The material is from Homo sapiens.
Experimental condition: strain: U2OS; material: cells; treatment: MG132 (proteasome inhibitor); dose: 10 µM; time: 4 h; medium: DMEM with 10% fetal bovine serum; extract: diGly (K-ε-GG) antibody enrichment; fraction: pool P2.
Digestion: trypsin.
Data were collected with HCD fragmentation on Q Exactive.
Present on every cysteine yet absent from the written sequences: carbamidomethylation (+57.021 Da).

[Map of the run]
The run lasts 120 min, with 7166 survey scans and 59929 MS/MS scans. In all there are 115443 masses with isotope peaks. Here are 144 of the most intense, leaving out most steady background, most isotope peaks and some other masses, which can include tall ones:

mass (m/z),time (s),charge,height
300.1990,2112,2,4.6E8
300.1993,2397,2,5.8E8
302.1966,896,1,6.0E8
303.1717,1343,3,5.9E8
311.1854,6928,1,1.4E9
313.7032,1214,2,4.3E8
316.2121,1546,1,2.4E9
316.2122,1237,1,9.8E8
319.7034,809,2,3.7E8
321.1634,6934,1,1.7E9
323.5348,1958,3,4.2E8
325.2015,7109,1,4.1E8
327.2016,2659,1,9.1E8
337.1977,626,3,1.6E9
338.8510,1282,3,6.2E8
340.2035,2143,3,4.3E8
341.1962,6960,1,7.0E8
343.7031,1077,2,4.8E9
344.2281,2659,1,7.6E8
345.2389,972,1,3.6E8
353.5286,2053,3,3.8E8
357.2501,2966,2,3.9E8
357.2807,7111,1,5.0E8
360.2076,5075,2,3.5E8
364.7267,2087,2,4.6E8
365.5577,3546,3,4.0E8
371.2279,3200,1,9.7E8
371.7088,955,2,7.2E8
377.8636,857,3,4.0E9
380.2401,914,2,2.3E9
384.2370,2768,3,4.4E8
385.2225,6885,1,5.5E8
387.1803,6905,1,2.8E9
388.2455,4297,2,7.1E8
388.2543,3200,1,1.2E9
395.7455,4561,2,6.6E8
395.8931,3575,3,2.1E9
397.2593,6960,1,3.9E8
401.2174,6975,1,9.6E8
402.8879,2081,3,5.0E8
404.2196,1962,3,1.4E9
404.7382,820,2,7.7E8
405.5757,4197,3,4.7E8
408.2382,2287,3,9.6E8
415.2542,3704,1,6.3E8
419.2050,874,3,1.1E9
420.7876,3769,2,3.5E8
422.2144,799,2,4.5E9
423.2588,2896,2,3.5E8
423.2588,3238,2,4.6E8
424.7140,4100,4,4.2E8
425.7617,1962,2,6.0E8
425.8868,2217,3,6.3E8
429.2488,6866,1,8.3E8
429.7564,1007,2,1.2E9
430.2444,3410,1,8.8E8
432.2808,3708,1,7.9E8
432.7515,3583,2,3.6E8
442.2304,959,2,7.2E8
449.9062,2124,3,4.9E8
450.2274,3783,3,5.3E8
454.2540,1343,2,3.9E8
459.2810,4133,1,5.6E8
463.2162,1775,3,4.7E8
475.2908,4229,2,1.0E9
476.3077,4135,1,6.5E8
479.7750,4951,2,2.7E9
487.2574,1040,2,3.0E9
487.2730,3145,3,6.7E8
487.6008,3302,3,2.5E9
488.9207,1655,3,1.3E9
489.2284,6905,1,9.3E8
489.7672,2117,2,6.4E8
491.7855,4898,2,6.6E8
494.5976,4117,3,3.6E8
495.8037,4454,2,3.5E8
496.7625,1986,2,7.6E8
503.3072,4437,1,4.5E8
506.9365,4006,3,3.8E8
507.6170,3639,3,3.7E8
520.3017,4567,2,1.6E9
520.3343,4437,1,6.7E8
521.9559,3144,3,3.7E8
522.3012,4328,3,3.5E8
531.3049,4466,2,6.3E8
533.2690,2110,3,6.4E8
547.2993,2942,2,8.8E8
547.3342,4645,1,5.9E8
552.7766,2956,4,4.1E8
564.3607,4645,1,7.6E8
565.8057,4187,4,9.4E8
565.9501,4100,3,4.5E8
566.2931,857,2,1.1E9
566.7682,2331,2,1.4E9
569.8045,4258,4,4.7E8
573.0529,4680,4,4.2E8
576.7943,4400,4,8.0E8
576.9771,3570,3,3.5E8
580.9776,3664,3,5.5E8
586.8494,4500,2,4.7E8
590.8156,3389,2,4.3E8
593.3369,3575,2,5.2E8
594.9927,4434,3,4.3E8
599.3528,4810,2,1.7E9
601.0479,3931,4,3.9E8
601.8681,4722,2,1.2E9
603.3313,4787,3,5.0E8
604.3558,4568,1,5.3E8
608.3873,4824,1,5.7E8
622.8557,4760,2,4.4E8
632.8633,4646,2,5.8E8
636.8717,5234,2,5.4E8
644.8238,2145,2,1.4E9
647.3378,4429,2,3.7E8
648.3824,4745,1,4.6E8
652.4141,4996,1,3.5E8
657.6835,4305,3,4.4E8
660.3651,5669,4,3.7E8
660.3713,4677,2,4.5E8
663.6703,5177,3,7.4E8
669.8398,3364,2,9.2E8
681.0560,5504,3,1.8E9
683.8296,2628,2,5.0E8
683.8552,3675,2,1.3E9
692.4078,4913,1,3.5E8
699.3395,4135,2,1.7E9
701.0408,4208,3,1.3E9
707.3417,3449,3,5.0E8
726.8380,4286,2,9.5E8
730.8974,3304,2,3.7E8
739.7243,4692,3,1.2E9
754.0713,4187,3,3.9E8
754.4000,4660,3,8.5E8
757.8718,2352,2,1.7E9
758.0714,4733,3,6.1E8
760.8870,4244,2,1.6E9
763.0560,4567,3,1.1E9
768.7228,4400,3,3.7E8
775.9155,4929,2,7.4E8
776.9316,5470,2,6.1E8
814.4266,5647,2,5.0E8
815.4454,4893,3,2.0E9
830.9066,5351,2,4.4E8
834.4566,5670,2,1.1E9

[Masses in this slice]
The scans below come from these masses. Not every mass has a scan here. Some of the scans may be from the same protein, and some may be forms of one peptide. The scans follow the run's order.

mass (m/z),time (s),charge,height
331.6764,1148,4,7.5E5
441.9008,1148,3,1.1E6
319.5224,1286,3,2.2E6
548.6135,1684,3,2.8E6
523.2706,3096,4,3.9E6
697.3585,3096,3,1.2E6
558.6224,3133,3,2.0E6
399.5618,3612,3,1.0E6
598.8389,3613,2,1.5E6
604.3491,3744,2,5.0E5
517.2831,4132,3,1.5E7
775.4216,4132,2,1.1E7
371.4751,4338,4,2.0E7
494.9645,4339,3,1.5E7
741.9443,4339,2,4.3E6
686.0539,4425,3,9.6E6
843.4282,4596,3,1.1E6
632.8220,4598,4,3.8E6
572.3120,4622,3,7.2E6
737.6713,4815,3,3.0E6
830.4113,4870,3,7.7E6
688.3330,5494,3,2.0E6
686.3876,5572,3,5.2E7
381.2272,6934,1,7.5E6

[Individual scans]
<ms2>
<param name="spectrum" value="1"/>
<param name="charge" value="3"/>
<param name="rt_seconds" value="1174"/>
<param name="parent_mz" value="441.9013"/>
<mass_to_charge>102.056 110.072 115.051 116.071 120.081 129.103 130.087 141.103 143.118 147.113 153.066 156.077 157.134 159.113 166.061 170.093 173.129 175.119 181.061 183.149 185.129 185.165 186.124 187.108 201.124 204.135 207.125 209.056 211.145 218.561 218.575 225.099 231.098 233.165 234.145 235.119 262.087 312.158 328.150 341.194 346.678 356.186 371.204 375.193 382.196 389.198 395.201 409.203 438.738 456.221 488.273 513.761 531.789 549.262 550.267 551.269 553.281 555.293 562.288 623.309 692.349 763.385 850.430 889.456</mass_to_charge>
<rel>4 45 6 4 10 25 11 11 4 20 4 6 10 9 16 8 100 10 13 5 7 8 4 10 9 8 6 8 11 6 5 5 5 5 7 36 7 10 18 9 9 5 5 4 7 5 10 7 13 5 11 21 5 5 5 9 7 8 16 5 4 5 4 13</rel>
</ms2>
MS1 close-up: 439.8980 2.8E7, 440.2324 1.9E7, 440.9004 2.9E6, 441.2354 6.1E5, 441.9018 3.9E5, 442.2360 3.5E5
Call: NFSIVAHVDHGK (prob. 98%)
Interpreted peaks: y1 = 147.113 | y2 = 204.135 | y3 = 341.194 | y4 = 456.221 | y5 = 555.293 | y6 = 692.349 | y6++ = 346.678 | y7 = 763.385 | y7++ = 382.196 | y9++ = 488.273 | y10++ = 531.789 | y1-H2O = 129.103 | y1-NH3 = 130.087 | y2-H2O = 186.124 | y2-NH3 = 187.108 | imm H = 110.072 | imm F = 120.081

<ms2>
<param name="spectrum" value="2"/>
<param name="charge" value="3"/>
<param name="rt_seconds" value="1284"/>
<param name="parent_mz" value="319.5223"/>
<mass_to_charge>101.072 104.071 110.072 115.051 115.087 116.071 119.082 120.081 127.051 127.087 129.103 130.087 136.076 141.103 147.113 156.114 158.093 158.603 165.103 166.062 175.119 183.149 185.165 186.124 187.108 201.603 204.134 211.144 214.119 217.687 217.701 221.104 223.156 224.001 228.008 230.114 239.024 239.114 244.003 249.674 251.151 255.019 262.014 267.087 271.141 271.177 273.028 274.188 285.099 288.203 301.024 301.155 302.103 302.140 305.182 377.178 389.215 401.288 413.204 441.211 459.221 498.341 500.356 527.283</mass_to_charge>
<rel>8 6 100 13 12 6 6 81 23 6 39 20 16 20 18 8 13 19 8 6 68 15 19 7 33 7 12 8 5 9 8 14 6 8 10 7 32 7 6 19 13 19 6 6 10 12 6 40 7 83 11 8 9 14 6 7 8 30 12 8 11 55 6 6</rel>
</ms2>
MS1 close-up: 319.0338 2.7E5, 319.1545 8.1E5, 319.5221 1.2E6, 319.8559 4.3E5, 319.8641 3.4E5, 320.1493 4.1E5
Call: GSNSLPLLR (prob. 30%); TK[GG]DPIIR (prob. 20%); TK[GG]DPLLR (prob. 20%)
Interpreted peaks for the leading candidate: y1 = 175.119 | y2 = 288.203 | y3 = 401.288 | y4 = 498.341 | y4++ = 249.674 | b5 = 459.221 | y1-NH3 = 158.093 | y2-NH3 = 271.177 | b2-H2O = 127.051 | b5-H2O = 441.211

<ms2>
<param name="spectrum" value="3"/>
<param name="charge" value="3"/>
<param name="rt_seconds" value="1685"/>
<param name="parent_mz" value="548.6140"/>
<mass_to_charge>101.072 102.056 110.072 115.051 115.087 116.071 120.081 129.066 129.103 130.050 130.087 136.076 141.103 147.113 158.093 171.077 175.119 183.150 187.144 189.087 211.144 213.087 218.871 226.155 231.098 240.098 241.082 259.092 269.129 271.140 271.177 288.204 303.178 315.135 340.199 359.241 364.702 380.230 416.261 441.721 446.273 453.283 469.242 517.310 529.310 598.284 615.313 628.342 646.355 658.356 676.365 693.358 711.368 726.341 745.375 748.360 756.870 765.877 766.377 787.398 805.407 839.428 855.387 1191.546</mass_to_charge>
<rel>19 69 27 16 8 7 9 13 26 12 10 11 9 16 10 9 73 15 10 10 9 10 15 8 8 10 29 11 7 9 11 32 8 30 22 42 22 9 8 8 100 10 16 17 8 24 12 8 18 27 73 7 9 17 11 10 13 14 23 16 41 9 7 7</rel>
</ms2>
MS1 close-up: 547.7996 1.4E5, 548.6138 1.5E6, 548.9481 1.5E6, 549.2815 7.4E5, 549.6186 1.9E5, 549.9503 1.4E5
Call: IPK[GG]EEQEETSAIR (prob. 99%)
Interpreted peaks: y1 = 175.119 | y2 = 288.204 | y3 = 359.241 | y4 = 446.273 | y6 = 676.365 | y7 = 805.407 | y10 = 1191.546 | y12++ = 765.877 | b2 = 211.144 | b3 = 453.283 | b5 = 711.368 | b6 = 839.428 | y1-NH3 = 158.093 | y2-NH3 = 271.177 | y5-H2O = 529.310 | y6-H2O = 658.356 | y7-H2O = 787.398 | y12-H2O++ = 756.870 | b5-H2O = 693.358 | a2 = 183.150 | TS-H2O internal = 171.077 | TS internal = 189.087 | ET-H2O internal = 213.087 | ET internal = 231.098 | EE-H2O internal = 241.082 | EE internal = 259.092 | PK[GG] internal = 340.199 | PK[GG]E internal = 469.242 | PK[GG]EE internal = 598.284 | PK[GG]EEQ internal = 726.341 | PK[GG]EEQE internal = 855.387 | imm Q = 101.072 | imm E = 102.056 | y12++ iso1 = 766.377

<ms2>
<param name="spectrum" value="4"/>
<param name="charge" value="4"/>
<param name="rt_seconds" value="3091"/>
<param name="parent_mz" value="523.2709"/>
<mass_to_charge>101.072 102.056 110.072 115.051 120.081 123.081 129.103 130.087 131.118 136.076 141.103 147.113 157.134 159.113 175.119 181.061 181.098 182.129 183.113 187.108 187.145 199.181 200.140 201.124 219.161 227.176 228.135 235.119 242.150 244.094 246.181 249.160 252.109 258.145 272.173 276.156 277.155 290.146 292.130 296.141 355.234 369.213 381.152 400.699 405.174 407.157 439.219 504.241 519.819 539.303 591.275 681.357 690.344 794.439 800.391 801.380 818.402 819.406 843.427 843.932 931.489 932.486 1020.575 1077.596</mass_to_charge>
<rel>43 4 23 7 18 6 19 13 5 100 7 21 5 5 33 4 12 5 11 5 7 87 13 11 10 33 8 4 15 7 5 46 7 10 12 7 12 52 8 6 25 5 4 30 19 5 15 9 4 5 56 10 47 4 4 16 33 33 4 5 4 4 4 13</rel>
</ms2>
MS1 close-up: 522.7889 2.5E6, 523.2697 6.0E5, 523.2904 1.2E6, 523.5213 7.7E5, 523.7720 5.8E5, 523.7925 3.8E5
Call: IYQDLENHPSVLK[GG]YEK (prob. 98%)
Interpreted peaks: y1 = 147.113 | y2 = 276.156 | y3 = 439.219 | y4 = 681.357 | y5 = 794.439 | y8 = 1077.596 | y8++ = 539.303 | y13++ = 843.427 | b2 = 277.155 | y1-H2O = 129.103 | y1-NH3 = 130.087 | y2-H2O = 258.145 | a2 = 249.160 | ENH internal = 381.152 | YQD internal = 407.157 | imm Q = 101.072 | imm E = 102.056 | imm H = 110.072 | imm Y = 136.076 | y13++ iso1 = 843.932

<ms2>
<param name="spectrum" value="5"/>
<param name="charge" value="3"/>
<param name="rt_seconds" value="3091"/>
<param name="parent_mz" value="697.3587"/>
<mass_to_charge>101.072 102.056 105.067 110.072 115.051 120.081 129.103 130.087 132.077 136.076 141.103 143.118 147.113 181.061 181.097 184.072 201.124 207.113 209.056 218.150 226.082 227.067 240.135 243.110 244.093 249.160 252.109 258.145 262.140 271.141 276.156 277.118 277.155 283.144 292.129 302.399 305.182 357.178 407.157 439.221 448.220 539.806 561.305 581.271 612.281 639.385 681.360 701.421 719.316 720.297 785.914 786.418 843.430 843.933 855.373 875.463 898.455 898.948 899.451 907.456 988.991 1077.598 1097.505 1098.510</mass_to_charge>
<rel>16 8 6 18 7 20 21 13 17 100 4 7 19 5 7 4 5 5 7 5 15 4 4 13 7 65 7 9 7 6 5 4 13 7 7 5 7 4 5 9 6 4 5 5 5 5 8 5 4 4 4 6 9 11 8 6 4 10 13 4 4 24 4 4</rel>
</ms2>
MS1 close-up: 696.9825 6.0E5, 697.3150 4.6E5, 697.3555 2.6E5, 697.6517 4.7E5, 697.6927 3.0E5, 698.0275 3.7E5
The same neutral mass as scan 4, in a different charge state and at about the same time. Shared peaks include that scan's b2, y1, y2, y3, y4, y8 and y13++.
Call: IYQDLENHPSVLK[GG]YEK (prob. 99%)
Interpreted peaks: y1 = 147.113 | y2 = 276.156 | y3 = 439.221 | y4 = 681.360 | y8 = 1077.598 | y12++ = 785.914 | y13++ = 843.430 | y14++ = 907.456 | y15++ = 988.991 | b2 = 277.155 | y1-H2O = 129.103 | y1-NH3 = 130.087 | y2-H2O = 258.145 | y14-H2O++ = 898.455 | b14-H2O++ = 898.948 | b14-NH3++ = 899.451 | a2 = 249.160 | QD internal = 244.093 | NH internal = 252.109 | YQ internal = 292.129 | QDL internal = 357.178 | YQD internal = 407.157 | PSVLK[GG] internal = 639.385 | imm Q = 101.072 | imm E = 102.056 | imm H = 110.072 | imm Y = 136.076 | y12++ iso1 = 786.418 | y13++ iso1 = 843.933

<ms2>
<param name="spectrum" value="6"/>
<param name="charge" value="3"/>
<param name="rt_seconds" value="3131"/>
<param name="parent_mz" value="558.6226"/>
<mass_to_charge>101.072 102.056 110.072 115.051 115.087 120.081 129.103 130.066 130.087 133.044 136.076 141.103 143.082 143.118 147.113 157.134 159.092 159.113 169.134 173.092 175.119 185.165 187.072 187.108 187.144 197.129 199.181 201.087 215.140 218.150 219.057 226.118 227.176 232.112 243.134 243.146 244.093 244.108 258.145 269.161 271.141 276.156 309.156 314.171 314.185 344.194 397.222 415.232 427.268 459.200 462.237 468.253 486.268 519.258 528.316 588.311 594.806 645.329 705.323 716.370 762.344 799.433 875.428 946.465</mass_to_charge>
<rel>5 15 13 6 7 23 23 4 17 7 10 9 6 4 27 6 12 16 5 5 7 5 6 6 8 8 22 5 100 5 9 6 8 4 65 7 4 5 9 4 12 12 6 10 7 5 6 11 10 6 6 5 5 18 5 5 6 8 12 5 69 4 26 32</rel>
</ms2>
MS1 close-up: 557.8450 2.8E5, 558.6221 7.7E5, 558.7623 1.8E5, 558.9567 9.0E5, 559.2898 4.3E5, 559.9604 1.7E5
Call: LEAATK[GG]ALGGEGWEK (prob. 99%)
Interpreted peaks: y1 = 147.113 | y2 = 276.156 | y3 = 462.237 | y4 = 519.258 | y6 = 705.323 | y7 = 762.344 | y8 = 875.428 | y9 = 946.465 | y10++ = 594.806 | y11++ = 645.329 | y13++ = 716.370 | b2 = 243.134 | b3 = 314.171 | b7 = 799.433 | y1-H2O = 129.103 | y1-NH3 = 130.087 | y2-H2O = 258.145 | a2 = 215.140 | GG internal = 115.051 | AA-CO internal = 115.087 | AA internal = 143.082 | AT internal = 173.092 | GE internal = 187.072 | EA internal = 201.087 | GGE internal = 244.093 | GW internal = 244.108 | K[GG]A internal = 314.185 | TK[GG] internal = 344.194 | ATK[GG]-H2O internal = 397.222 | ATK[GG] internal = 415.232 | K[GG]AL internal = 427.268 | AATK[GG] internal = 486.268 | TK[GG]AL internal = 528.316 | imm E = 102.056 | imm W = 159.092

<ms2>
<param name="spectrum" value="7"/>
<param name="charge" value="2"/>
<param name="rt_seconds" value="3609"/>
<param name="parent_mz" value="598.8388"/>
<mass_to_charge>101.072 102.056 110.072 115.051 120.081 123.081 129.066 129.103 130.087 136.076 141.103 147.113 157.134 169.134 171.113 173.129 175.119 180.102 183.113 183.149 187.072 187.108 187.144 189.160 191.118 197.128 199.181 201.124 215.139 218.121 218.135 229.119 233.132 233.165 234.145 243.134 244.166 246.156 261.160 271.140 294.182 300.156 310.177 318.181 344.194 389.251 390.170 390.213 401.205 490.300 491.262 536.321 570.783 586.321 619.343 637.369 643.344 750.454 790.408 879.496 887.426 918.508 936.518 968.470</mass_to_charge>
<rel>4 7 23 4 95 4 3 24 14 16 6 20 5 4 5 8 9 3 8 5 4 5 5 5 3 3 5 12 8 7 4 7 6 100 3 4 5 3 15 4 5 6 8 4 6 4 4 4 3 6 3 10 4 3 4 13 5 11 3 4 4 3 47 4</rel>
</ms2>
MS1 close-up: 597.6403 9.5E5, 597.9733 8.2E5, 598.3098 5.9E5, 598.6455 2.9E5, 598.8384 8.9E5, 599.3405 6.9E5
Call: FIGELTK[GG]FK (prob. 99%)
Interpreted peaks: y1 = 147.113 | y2 = 294.182 | y3 = 536.321 | y4 = 637.369 | y5 = 750.454 | y6 = 879.496 | y7 = 936.518 | b2 = 261.160 | b3 = 318.181 | y1-H2O = 129.103 | y1-NH3 = 130.087 | y7-H2O = 918.508 | b6-H2O = 643.344 | a2 = 233.165 | IG internal = 171.113 | GE internal = 187.072 | LT-CO internal = 187.144 | LT-H2O internal = 197.128 | LT internal = 215.139 | EL internal = 243.134 | IGE internal = 300.156 | TK[GG] internal = 344.194 | K[GG]F internal = 390.213 | GELT internal = 401.205 | TK[GG]F internal = 491.262 | ELTK[GG] internal = 586.321 | imm E = 102.056 | imm F = 120.081

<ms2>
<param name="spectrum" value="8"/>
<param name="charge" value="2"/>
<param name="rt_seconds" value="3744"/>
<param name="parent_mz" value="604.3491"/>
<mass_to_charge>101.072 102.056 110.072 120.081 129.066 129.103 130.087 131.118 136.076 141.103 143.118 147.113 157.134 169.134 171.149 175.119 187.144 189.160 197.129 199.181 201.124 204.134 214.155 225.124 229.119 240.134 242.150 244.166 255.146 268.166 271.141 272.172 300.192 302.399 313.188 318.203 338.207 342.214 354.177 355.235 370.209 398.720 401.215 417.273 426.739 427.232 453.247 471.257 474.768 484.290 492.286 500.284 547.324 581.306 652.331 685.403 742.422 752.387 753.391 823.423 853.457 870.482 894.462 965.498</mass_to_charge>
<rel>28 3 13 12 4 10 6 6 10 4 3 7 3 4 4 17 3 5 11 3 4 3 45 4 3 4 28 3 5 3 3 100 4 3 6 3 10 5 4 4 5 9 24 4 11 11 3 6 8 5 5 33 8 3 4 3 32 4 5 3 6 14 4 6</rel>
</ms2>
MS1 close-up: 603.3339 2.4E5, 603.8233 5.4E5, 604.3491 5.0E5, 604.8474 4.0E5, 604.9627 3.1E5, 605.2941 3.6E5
Call: [Gln->pyro-Glu]-QILQK[GG]VEPR (prob. 90%)
Interpreted peaks: y1 = 175.119 | y2 = 272.172 | y3 = 401.215 | y4 = 500.284 | y5 = 742.422 | y6 = 870.482 | y7++ = 492.286 | b2 = 225.124 | b3 = 338.207 | y2-NH3 = 255.146 | y6-NH3 = 853.457 | y6-H2O++ = 426.739 | y6-NH3++ = 427.232 | a2 = 197.129 | VE-CO internal = 201.124 | LQ-CO internal = 214.155 | VE internal = 229.119 | LQ internal = 242.150 | K[GG]V internal = 342.214 | ILQ internal = 355.235 | K[GG]VE-H2O internal = 453.247 | K[GG]VE internal = 471.257 | LQK[GG] internal = 484.290 | imm Q = 101.072 | imm E = 102.056

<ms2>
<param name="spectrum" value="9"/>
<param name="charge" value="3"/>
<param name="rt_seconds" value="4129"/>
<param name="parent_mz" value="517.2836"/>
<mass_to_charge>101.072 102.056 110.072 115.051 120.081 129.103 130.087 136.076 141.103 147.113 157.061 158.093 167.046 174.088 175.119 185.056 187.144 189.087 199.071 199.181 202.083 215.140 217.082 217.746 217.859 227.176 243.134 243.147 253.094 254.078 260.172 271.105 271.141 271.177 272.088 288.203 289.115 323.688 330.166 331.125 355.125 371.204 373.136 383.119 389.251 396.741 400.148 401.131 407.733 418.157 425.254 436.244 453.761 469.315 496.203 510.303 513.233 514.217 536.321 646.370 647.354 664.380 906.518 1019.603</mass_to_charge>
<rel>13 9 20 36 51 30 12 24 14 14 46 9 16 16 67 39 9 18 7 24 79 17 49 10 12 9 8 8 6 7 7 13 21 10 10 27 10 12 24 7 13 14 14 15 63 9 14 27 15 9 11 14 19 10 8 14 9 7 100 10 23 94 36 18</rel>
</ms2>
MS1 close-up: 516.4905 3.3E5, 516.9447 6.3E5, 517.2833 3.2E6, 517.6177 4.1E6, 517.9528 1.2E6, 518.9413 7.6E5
Call: SNSEILK[GG]QFTLR (prob. 99%)
Interpreted peaks: y1 = 175.119 | y2 = 288.203 | y3 = 389.251 | y4 = 536.321 | y5 = 664.380 | y6 = 906.518 | y6++ = 453.761 | y7 = 1019.603 | y7++ = 510.303 | b2 = 202.083 | b3 = 289.115 | b4 = 418.157 | y1-NH3 = 158.093 | y2-NH3 = 271.177 | y5-H2O = 646.370 | y5-NH3 = 647.354 | y5-H2O++ = 323.688 | b2-NH3 = 185.056 | b3-H2O = 271.105 | b3-NH3 = 272.088 | b4-H2O = 400.148 | b4-NH3 = 401.131 | b5-H2O = 513.233 | b5-NH3 = 514.217 | a2 = 174.088 | TL-CO internal = 187.144 | SE-CO internal = 189.087 | SE-H2O internal = 199.071 | IL-CO internal = 199.181 | TL internal = 215.140 | SE internal = 217.082 | IL internal = 227.176 | EI internal = 243.134 | SEI internal = 330.166 | NSE internal = 331.125 | K[GG]Q internal = 371.204 | ILK[GG] internal = 469.315 | imm Q = 101.072 | imm E = 102.056 | imm F = 120.081

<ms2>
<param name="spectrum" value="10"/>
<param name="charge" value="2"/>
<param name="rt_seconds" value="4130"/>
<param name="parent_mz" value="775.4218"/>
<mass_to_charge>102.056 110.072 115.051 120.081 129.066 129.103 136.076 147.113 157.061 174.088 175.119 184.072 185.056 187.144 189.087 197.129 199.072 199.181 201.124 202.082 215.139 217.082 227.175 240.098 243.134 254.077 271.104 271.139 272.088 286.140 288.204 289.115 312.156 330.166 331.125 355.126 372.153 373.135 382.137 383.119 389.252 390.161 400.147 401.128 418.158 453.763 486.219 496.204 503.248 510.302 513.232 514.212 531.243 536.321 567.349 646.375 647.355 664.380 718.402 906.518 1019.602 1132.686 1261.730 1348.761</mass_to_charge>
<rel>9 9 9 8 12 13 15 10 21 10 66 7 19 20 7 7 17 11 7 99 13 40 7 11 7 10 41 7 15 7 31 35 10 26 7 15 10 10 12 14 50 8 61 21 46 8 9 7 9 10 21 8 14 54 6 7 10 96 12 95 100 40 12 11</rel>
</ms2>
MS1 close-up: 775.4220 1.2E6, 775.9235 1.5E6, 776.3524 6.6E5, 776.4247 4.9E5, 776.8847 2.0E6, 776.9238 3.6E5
Same neutral mass as scan 9, at another charge and at about the same time. Recurring here: that scan's y2, y3, y4, y5, y6, y6++, y7 and y7++.
Call: SNSEILK[GG]QFTLR (prob. 99%)
Interpreted peaks: y1 = 175.119 | y2 = 288.204 | y3 = 389.252 | y4 = 536.321 | y5 = 664.380 | y6 = 906.518 | y6++ = 453.763 | y7 = 1019.602 | y7++ = 510.302 | y8 = 1132.686 | y9 = 1261.730 | y10 = 1348.761 | b2 = 202.082 | b3 = 289.115 | b4 = 418.158 | b5 = 531.243 | y5-NH3 = 647.355 | b2-H2O = 184.072 | b2-NH3 = 185.056 | b3-H2O = 271.104 | b3-NH3 = 272.088 | b4-H2O = 400.147 | b4-NH3 = 401.128 | b5-H2O = 513.232 | b5-NH3 = 514.212 | a2 = 174.088 | a4 = 390.161 | a5 = 503.248 | TL-CO internal = 187.144 | SE-CO internal = 189.087 | TL-H2O internal = 197.129 | SE-H2O internal = 199.072 | IL-CO internal = 199.181 | TL internal = 215.139 | SE internal = 217.082 | IL internal = 227.175 | EI internal = 243.134 | SEI-H2O internal = 312.156 | SEI internal = 330.166 | NSE internal = 331.125 | imm E = 102.056 | imm F = 120.081

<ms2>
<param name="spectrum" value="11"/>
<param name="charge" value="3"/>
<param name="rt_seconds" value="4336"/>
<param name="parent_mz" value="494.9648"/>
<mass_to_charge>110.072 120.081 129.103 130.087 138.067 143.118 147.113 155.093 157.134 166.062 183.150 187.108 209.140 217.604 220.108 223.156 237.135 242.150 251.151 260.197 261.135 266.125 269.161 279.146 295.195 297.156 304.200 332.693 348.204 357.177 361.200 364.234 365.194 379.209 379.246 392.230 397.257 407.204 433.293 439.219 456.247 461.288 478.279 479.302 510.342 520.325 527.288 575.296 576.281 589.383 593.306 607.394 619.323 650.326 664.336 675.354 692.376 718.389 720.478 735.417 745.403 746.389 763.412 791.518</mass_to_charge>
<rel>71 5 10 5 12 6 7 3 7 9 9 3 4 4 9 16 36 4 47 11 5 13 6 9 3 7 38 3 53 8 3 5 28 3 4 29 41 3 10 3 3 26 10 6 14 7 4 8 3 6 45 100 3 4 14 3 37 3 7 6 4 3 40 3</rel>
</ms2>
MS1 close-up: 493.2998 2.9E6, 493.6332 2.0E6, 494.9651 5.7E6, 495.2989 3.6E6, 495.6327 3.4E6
Call: VHQLDVAIPLHLK (prob. 99%)
Interpreted peaks: y1 = 147.113 | y2 = 260.197 | y3 = 397.257 | y4 = 510.342 | y5 = 607.394 | y5++ = 304.200 | y6 = 720.478 | y7 = 791.518 | b2 = 237.135 | b3 = 365.194 | b4 = 478.279 | b5 = 593.306 | b5++ = 297.156 | b6 = 692.376 | b7 = 763.412 | y1-H2O = 129.103 | y1-NH3 = 130.087 | y3-H2O = 379.246 | b5-H2O = 575.296 | b5-NH3 = 576.281 | b6-NH3 = 675.354 | b7-H2O = 745.403 | b7-NH3 = 746.389 | a2 = 209.140 | a7 = 735.417 | LH-CO internal = 223.156 | QL internal = 242.150 | LH internal = 251.151 | HQ internal = 266.125 | PLH internal = 348.204 | QLD internal = 357.177 | LHL internal = 364.234 | HQL internal = 379.209 | QLDV internal = 456.247 | IPLH internal = 461.288 | imm H = 110.072

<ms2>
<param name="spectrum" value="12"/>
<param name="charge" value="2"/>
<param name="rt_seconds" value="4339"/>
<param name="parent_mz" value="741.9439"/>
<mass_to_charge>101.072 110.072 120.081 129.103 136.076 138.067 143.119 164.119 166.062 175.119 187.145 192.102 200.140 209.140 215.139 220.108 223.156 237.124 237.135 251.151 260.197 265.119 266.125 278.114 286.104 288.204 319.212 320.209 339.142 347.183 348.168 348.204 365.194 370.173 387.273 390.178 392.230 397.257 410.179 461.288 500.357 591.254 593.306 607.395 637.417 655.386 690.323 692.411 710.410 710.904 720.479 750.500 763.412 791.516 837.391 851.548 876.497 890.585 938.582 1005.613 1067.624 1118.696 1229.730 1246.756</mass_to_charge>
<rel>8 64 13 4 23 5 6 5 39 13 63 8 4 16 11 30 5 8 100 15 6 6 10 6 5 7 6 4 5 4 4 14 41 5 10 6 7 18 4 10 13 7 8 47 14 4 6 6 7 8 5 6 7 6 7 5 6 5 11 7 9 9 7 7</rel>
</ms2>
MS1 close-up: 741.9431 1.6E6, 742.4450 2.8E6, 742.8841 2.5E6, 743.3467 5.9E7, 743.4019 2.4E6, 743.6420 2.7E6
Same neutral mass as scan 11, in a different charge state and at about the same time. The peaks in common include scan 11's b3, b5, b7, y2, y3, y5, y6 and y7.
Call: VHQLDVAIPLHLK (prob. 99%)
Interpreted peaks: y2 = 260.197 | y3 = 397.257 | y5 = 607.395 | y6 = 720.479 | y7 = 791.516 | y8 = 890.585 | y9 = 1005.613 | y10 = 1118.696 | y11 = 1246.756 | y12++ = 692.411 | b2 = 237.135 | b3 = 365.194 | b5 = 593.306 | b7 = 763.412 | b8 = 876.497 | y1-H2O = 129.103 | y11-NH3 = 1229.730 | b3-H2O = 347.183 | b3-NH3 = 348.168 | a2 = 209.140 | LH-CO internal = 223.156 | LH internal = 251.151 | HQ internal = 266.125 | PLH internal = 348.204 | IPLH internal = 461.288 | imm Q = 101.072 | imm H = 110.072

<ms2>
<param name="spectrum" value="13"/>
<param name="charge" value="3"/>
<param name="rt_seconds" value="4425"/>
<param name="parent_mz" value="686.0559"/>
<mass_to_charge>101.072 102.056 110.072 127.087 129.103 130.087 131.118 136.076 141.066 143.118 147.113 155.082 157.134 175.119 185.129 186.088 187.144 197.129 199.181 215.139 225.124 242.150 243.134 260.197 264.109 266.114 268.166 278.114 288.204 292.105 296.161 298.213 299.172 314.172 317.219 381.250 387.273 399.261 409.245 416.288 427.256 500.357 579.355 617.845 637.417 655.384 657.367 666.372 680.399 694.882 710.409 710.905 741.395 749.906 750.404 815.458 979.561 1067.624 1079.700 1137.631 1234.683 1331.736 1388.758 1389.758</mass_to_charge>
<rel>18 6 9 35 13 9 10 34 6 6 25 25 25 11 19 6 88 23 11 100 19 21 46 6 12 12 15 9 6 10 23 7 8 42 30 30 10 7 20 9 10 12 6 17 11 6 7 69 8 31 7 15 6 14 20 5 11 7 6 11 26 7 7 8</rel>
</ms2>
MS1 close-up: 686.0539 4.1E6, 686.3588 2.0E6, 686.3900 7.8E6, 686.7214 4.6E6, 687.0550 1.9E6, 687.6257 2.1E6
Call: ELAIIQGPPGTGK[GG]TYVGLK (prob. 99%)
Interpreted peaks: y1 = 147.113 | y2 = 260.197 | y3 = 317.219 | y4 = 416.288 | y5 = 579.355 | y6 = 680.399 | y8 = 979.561 | y10 = 1137.631 | y11 = 1234.683 | y11++ = 617.845 | y12 = 1331.736 | y12++ = 666.372 | y13 = 1388.758 | y13++ = 694.882 | y15++ = 815.458 | b2 = 243.134 | b3 = 314.172 | b4 = 427.256 | y1-H2O = 129.103 | y1-NH3 = 130.087 | y4-NH3 = 399.261 | y12-H2O++ = 657.367 | y14-H2O++ = 749.906 | y14-NH3++ = 750.404 | b2-H2O = 225.124 | b3-H2O = 296.161 | b4-H2O = 409.245 | a1 = 102.056 | a2 = 215.139 | GP-CO internal = 127.087 | GP internal = 155.082 | LA-CO internal = 157.134 | LA internal = 185.129 | QG internal = 186.088 | IQ internal = 242.150 | LAI internal = 298.213 | IQG internal = 299.172 | imm Q = 101.072 | imm Y = 136.076 | y13 iso1 = 1389.758

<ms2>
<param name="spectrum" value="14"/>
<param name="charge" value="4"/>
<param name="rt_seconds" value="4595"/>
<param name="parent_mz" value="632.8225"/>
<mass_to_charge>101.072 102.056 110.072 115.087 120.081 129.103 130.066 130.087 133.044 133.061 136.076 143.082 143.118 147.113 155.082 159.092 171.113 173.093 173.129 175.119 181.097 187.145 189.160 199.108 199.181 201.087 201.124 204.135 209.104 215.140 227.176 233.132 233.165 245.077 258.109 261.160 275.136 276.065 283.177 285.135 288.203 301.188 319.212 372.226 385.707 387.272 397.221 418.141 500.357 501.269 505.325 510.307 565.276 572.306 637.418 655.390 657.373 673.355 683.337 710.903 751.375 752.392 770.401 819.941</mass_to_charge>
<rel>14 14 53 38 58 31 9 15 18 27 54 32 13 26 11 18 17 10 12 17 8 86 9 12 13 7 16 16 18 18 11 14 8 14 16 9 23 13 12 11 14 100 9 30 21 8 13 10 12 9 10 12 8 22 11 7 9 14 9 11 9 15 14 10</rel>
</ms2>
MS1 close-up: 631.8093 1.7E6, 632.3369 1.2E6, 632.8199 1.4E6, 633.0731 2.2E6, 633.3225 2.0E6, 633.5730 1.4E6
Call: AADCPGK[GG]LFIFHSSLPTAEAPGK (prob. 99%)
Interpreted peaks: y1 = 147.113 | y2 = 204.135 | y3 = 301.188 | y4 = 372.226 | y5 = 501.269 | y6 = 572.306 | y7 = 673.355 | y8 = 770.401 | y8++ = 385.707 | b2 = 143.082 | b3 = 258.109 | b4 = 418.141 | y1-H2O = 129.103 | y1-NH3 = 130.087 | y3-H2O = 283.177 | y8-H2O = 752.392 | a2 = 115.087 | PG internal = 155.082 | PT-CO internal = 171.113 | TA internal = 173.093 | SL-CO internal = 173.129 | PT-H2O internal = 181.097 | PT internal = 199.108 | AE internal = 201.087 | SL internal = 201.124 | LF-CO internal = 233.165 | LF internal = 261.160 | DC internal = 276.065 | FH internal = 285.135 | PGK[GG] internal = 397.221 | PGK[GG]L internal = 510.307 | PGK[GG]LF internal = 657.373 | imm E = 102.056 | imm H = 110.072 | imm F = 120.081 | imm C(cam) = 133.044

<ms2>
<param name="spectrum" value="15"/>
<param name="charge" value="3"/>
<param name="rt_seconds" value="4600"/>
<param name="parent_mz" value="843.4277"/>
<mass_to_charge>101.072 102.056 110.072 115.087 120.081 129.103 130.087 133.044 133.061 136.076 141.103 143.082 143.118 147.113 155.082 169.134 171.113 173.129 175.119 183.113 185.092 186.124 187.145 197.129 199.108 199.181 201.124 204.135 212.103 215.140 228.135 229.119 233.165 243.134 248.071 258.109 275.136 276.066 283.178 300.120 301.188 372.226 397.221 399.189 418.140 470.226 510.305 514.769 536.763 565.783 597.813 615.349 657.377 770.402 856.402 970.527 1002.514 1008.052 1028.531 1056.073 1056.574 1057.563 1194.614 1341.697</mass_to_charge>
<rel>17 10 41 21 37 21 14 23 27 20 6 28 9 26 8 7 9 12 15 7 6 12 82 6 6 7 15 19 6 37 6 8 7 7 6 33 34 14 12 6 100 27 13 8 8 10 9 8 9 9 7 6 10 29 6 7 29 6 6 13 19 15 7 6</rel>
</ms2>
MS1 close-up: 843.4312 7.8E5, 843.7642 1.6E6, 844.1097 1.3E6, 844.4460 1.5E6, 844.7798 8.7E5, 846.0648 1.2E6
The same neutral mass as scan 14, at another charge and at about the same time. Recurring here: scan 14's b2, b3, b4, y1, y2, y3, y4 and y8.
Call: AADCPGK[GG]LFIFHSSLPTAEAPGK (prob. 99%)
Interpreted peaks: y1 = 147.113 | y2 = 204.135 | y3 = 301.188 | y4 = 372.226 | y8 = 770.402 | y10 = 970.527 | y11 = 1057.563 | y12 = 1194.614 | y12++ = 597.813 | y19++ = 1056.073 | b2 = 143.082 | b3 = 258.109 | b4 = 418.140 | y1-H2O = 129.103 | y1-NH3 = 130.087 | y2-H2O = 186.124 | y3-H2O = 283.178 | a2 = 115.087 | PG internal = 155.082 | PT-CO internal = 171.113 | SL-CO internal = 173.129 | SL-H2O internal = 183.113 | PT internal = 199.108 | SL internal = 201.124 | DC-CO internal = 248.071 | DC internal = 276.066 | PGK[GG] internal = 397.221 | PTAE internal = 399.189 | PTAEA internal = 470.226 | PGK[GG]L internal = 510.305 | PGK[GG]LF internal = 657.377 | imm E = 102.056 | imm H = 110.072 | imm F = 120.081 | imm C(cam) = 133.044 | y19++ iso1 = 1056.574

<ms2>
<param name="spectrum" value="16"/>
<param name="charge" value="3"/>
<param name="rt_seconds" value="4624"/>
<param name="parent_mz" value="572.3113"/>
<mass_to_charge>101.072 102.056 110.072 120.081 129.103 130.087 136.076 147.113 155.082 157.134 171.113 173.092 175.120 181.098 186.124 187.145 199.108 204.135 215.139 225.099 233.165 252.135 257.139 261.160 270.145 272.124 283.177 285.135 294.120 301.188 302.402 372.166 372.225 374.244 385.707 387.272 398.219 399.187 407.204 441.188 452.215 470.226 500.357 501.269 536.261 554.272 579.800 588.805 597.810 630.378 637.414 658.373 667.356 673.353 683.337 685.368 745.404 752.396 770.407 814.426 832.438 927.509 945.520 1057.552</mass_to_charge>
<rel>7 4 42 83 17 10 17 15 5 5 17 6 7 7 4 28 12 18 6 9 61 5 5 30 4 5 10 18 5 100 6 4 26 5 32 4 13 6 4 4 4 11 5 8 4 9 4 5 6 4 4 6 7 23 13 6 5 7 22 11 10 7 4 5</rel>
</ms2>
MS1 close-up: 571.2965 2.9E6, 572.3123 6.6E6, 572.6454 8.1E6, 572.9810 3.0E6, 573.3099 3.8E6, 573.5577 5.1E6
Against scan 14, the neutral mass is about 813.35 Da lighter. Shared peaks include scan 14's y1, y2, y3, y4, y5, y7, y8 and y8++.
Call: LFIFHSSLPTAEAPGK (prob. 99%)
Interpreted peaks: y1 = 147.113 | y2 = 204.135 | y3 = 301.188 | y4 = 372.225 | y5 = 501.269 | y7 = 673.353 | y8 = 770.407 | y8++ = 385.707 | y11 = 1057.552 | y12++ = 597.810 | b2 = 261.160 | b3 = 374.244 | b5 = 658.373 | b6 = 745.404 | b7 = 832.438 | b8 = 945.520 | y1-H2O = 129.103 | y1-NH3 = 130.087 | y2-H2O = 186.124 | y3-H2O = 283.177 | y8-H2O = 752.396 | y12-H2O++ = 588.805 | b7-H2O = 814.426 | b8-H2O = 927.509 | a2 = 233.165 | a5 = 630.378 | PG internal = 155.082 | PT-CO internal = 171.113 | TA internal = 173.092 | PT-H2O internal = 181.098 | PT internal = 199.108 | HS internal = 225.099 | PTA-H2O internal = 252.135 | FH-CO internal = 257.139 | PTA internal = 270.145 | AEA internal = 272.124 | FH internal = 285.135 | FHS internal = 372.166 | IFH internal = 398.219 | PTAE internal = 399.187 | PTAEA internal = 470.226 | imm E = 102.056 | imm H = 110.072 | imm F = 120.081

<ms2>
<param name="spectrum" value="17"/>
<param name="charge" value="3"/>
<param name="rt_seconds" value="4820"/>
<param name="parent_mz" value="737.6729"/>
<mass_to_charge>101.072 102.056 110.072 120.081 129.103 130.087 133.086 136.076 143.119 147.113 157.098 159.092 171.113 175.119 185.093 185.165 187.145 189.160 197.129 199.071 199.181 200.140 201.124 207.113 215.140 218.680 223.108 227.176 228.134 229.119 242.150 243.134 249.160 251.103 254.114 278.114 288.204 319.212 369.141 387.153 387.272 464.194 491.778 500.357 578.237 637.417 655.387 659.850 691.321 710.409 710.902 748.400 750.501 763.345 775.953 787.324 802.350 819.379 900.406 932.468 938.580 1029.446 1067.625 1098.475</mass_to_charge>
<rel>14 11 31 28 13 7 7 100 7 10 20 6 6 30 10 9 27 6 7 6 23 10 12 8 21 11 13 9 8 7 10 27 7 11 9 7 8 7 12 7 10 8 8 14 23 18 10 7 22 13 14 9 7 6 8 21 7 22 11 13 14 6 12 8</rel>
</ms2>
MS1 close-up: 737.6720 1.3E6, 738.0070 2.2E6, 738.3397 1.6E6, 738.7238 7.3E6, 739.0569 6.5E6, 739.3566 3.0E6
Call: HVQCFDLESYLQLNCER (prob. 99%)
Interpreted peaks: y1 = 175.119 | y3 = 464.194 | y4 = 578.237 | y5 = 691.321 | y6 = 819.379 | y7 = 932.468 | b6 = 787.324 | b7 = 900.406 | b8 = 1029.446 | y6-NH3 = 802.350 | b4-H2O++ = 254.114 | b9-H2O = 1098.475 | imm Q = 101.072 | imm E = 102.056 | imm H = 110.072 | imm F = 120.081 | imm Y = 136.076

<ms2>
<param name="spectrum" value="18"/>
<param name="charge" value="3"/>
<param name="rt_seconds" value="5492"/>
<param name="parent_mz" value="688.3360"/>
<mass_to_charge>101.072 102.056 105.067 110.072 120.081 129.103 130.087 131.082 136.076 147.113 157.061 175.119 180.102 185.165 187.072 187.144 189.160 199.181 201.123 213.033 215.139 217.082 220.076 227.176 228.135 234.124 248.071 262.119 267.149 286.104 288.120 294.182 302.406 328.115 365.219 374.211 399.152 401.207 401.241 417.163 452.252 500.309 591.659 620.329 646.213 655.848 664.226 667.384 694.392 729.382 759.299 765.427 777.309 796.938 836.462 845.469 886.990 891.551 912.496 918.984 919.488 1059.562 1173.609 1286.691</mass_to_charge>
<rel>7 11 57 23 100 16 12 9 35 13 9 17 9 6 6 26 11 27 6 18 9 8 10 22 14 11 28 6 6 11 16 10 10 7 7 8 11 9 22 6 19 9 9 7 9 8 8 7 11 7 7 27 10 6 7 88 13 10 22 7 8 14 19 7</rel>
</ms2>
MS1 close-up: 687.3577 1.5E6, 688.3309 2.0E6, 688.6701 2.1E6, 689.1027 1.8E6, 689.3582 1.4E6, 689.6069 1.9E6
Call: SCETDALINFFAK[GG]SAFK (prob. 99%)
Interpreted peaks: y1 = 147.113 | y2 = 294.182 | y3 = 365.219 | y4 = 452.252 | y5 = 694.392 | y6 = 765.427 | y7 = 912.496 | y8 = 1059.562 | y9 = 1173.609 | y10 = 1286.691 | b2 = 248.071 | b6 = 664.226 | b7 = 777.309 | y1-H2O = 129.103 | y1-NH3 = 130.087 | y6-H2O++ = 374.211 | b6-H2O = 646.213 | b7-H2O = 759.299 | a2 = 220.076 | TDA internal = 288.120 | TDAL internal = 401.207 | ETDA internal = 417.163 | imm E = 102.056 | imm F = 120.081

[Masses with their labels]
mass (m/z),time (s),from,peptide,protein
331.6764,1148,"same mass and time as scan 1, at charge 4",NFSIVAHVDHGK,GUF1
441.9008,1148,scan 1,NFSIVAHVDHGK,GUF1
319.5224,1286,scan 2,GSNSLPLLR (only a guess),-
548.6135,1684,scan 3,IPK[GG]EEQEETSAIR,SEC24D
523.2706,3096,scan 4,IYQDLENHPSVLK[GG]YEK,ZNFX1
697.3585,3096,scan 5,IYQDLENHPSVLK[GG]YEK,ZNFX1
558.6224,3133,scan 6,LEAATK[GG]ALGGEGWEK,FLAD1
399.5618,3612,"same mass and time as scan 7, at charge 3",FIGELTK[GG]FK,UPF2
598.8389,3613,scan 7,FIGELTK[GG]FK,UPF2
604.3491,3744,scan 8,[Gln->pyro-Glu]-QILQK[GG]VEPR,ZNFX1
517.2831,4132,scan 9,SNSEILK[GG]QFTLR,ZNFX1
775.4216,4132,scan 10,SNSEILK[GG]QFTLR,ZNFX1
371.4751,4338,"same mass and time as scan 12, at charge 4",VHQLDVAIPLHLK,UPF2
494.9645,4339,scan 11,VHQLDVAIPLHLK,UPF2
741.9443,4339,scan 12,VHQLDVAIPLHLK,UPF2
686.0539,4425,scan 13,ELAIIQGPPGTGK[GG]TYVGLK,ZNFX1
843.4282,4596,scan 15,AADCPGK[GG]LFIFHSSLPTAEAPGK,SEC24D
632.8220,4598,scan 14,AADCPGK[GG]LFIFHSSLPTAEAPGK,SEC24D
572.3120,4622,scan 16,LFIFHSSLPTAEAPGK,SEC24D
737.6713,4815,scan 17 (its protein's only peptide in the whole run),HVQCFDLESYLQLNCER,ZMIZ1 (rests on one peptide)
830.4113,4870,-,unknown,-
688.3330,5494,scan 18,SCETDALINFFAK[GG]SAFK,SEC24D
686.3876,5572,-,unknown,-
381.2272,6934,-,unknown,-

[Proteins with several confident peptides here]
- Scans 3, 14, 15, 16 and 18: 4 peptides of Protein transport protein Sec24D (SEC24D, O94855). These scans cover residues 472-484, 570-592 and 779-795 of its 1032 residues.
- Scans 4, 5, 8, 9, 10 and 13: 4 peptides of NFX1-type zinc finger-containing protein 1 (ZNFX1, Q9P2E3). These scans cover residues 613-631, 684-695, 993-1001 and 1087-1102 of its 1918 residues.
- Scans 7, 11 and 12: 2 peptides of Regulator of nonsense transcripts 2 (UPF2, Q9HAU5). These scans cover residues 669-677 and 1135-1147 of its 1272 residues.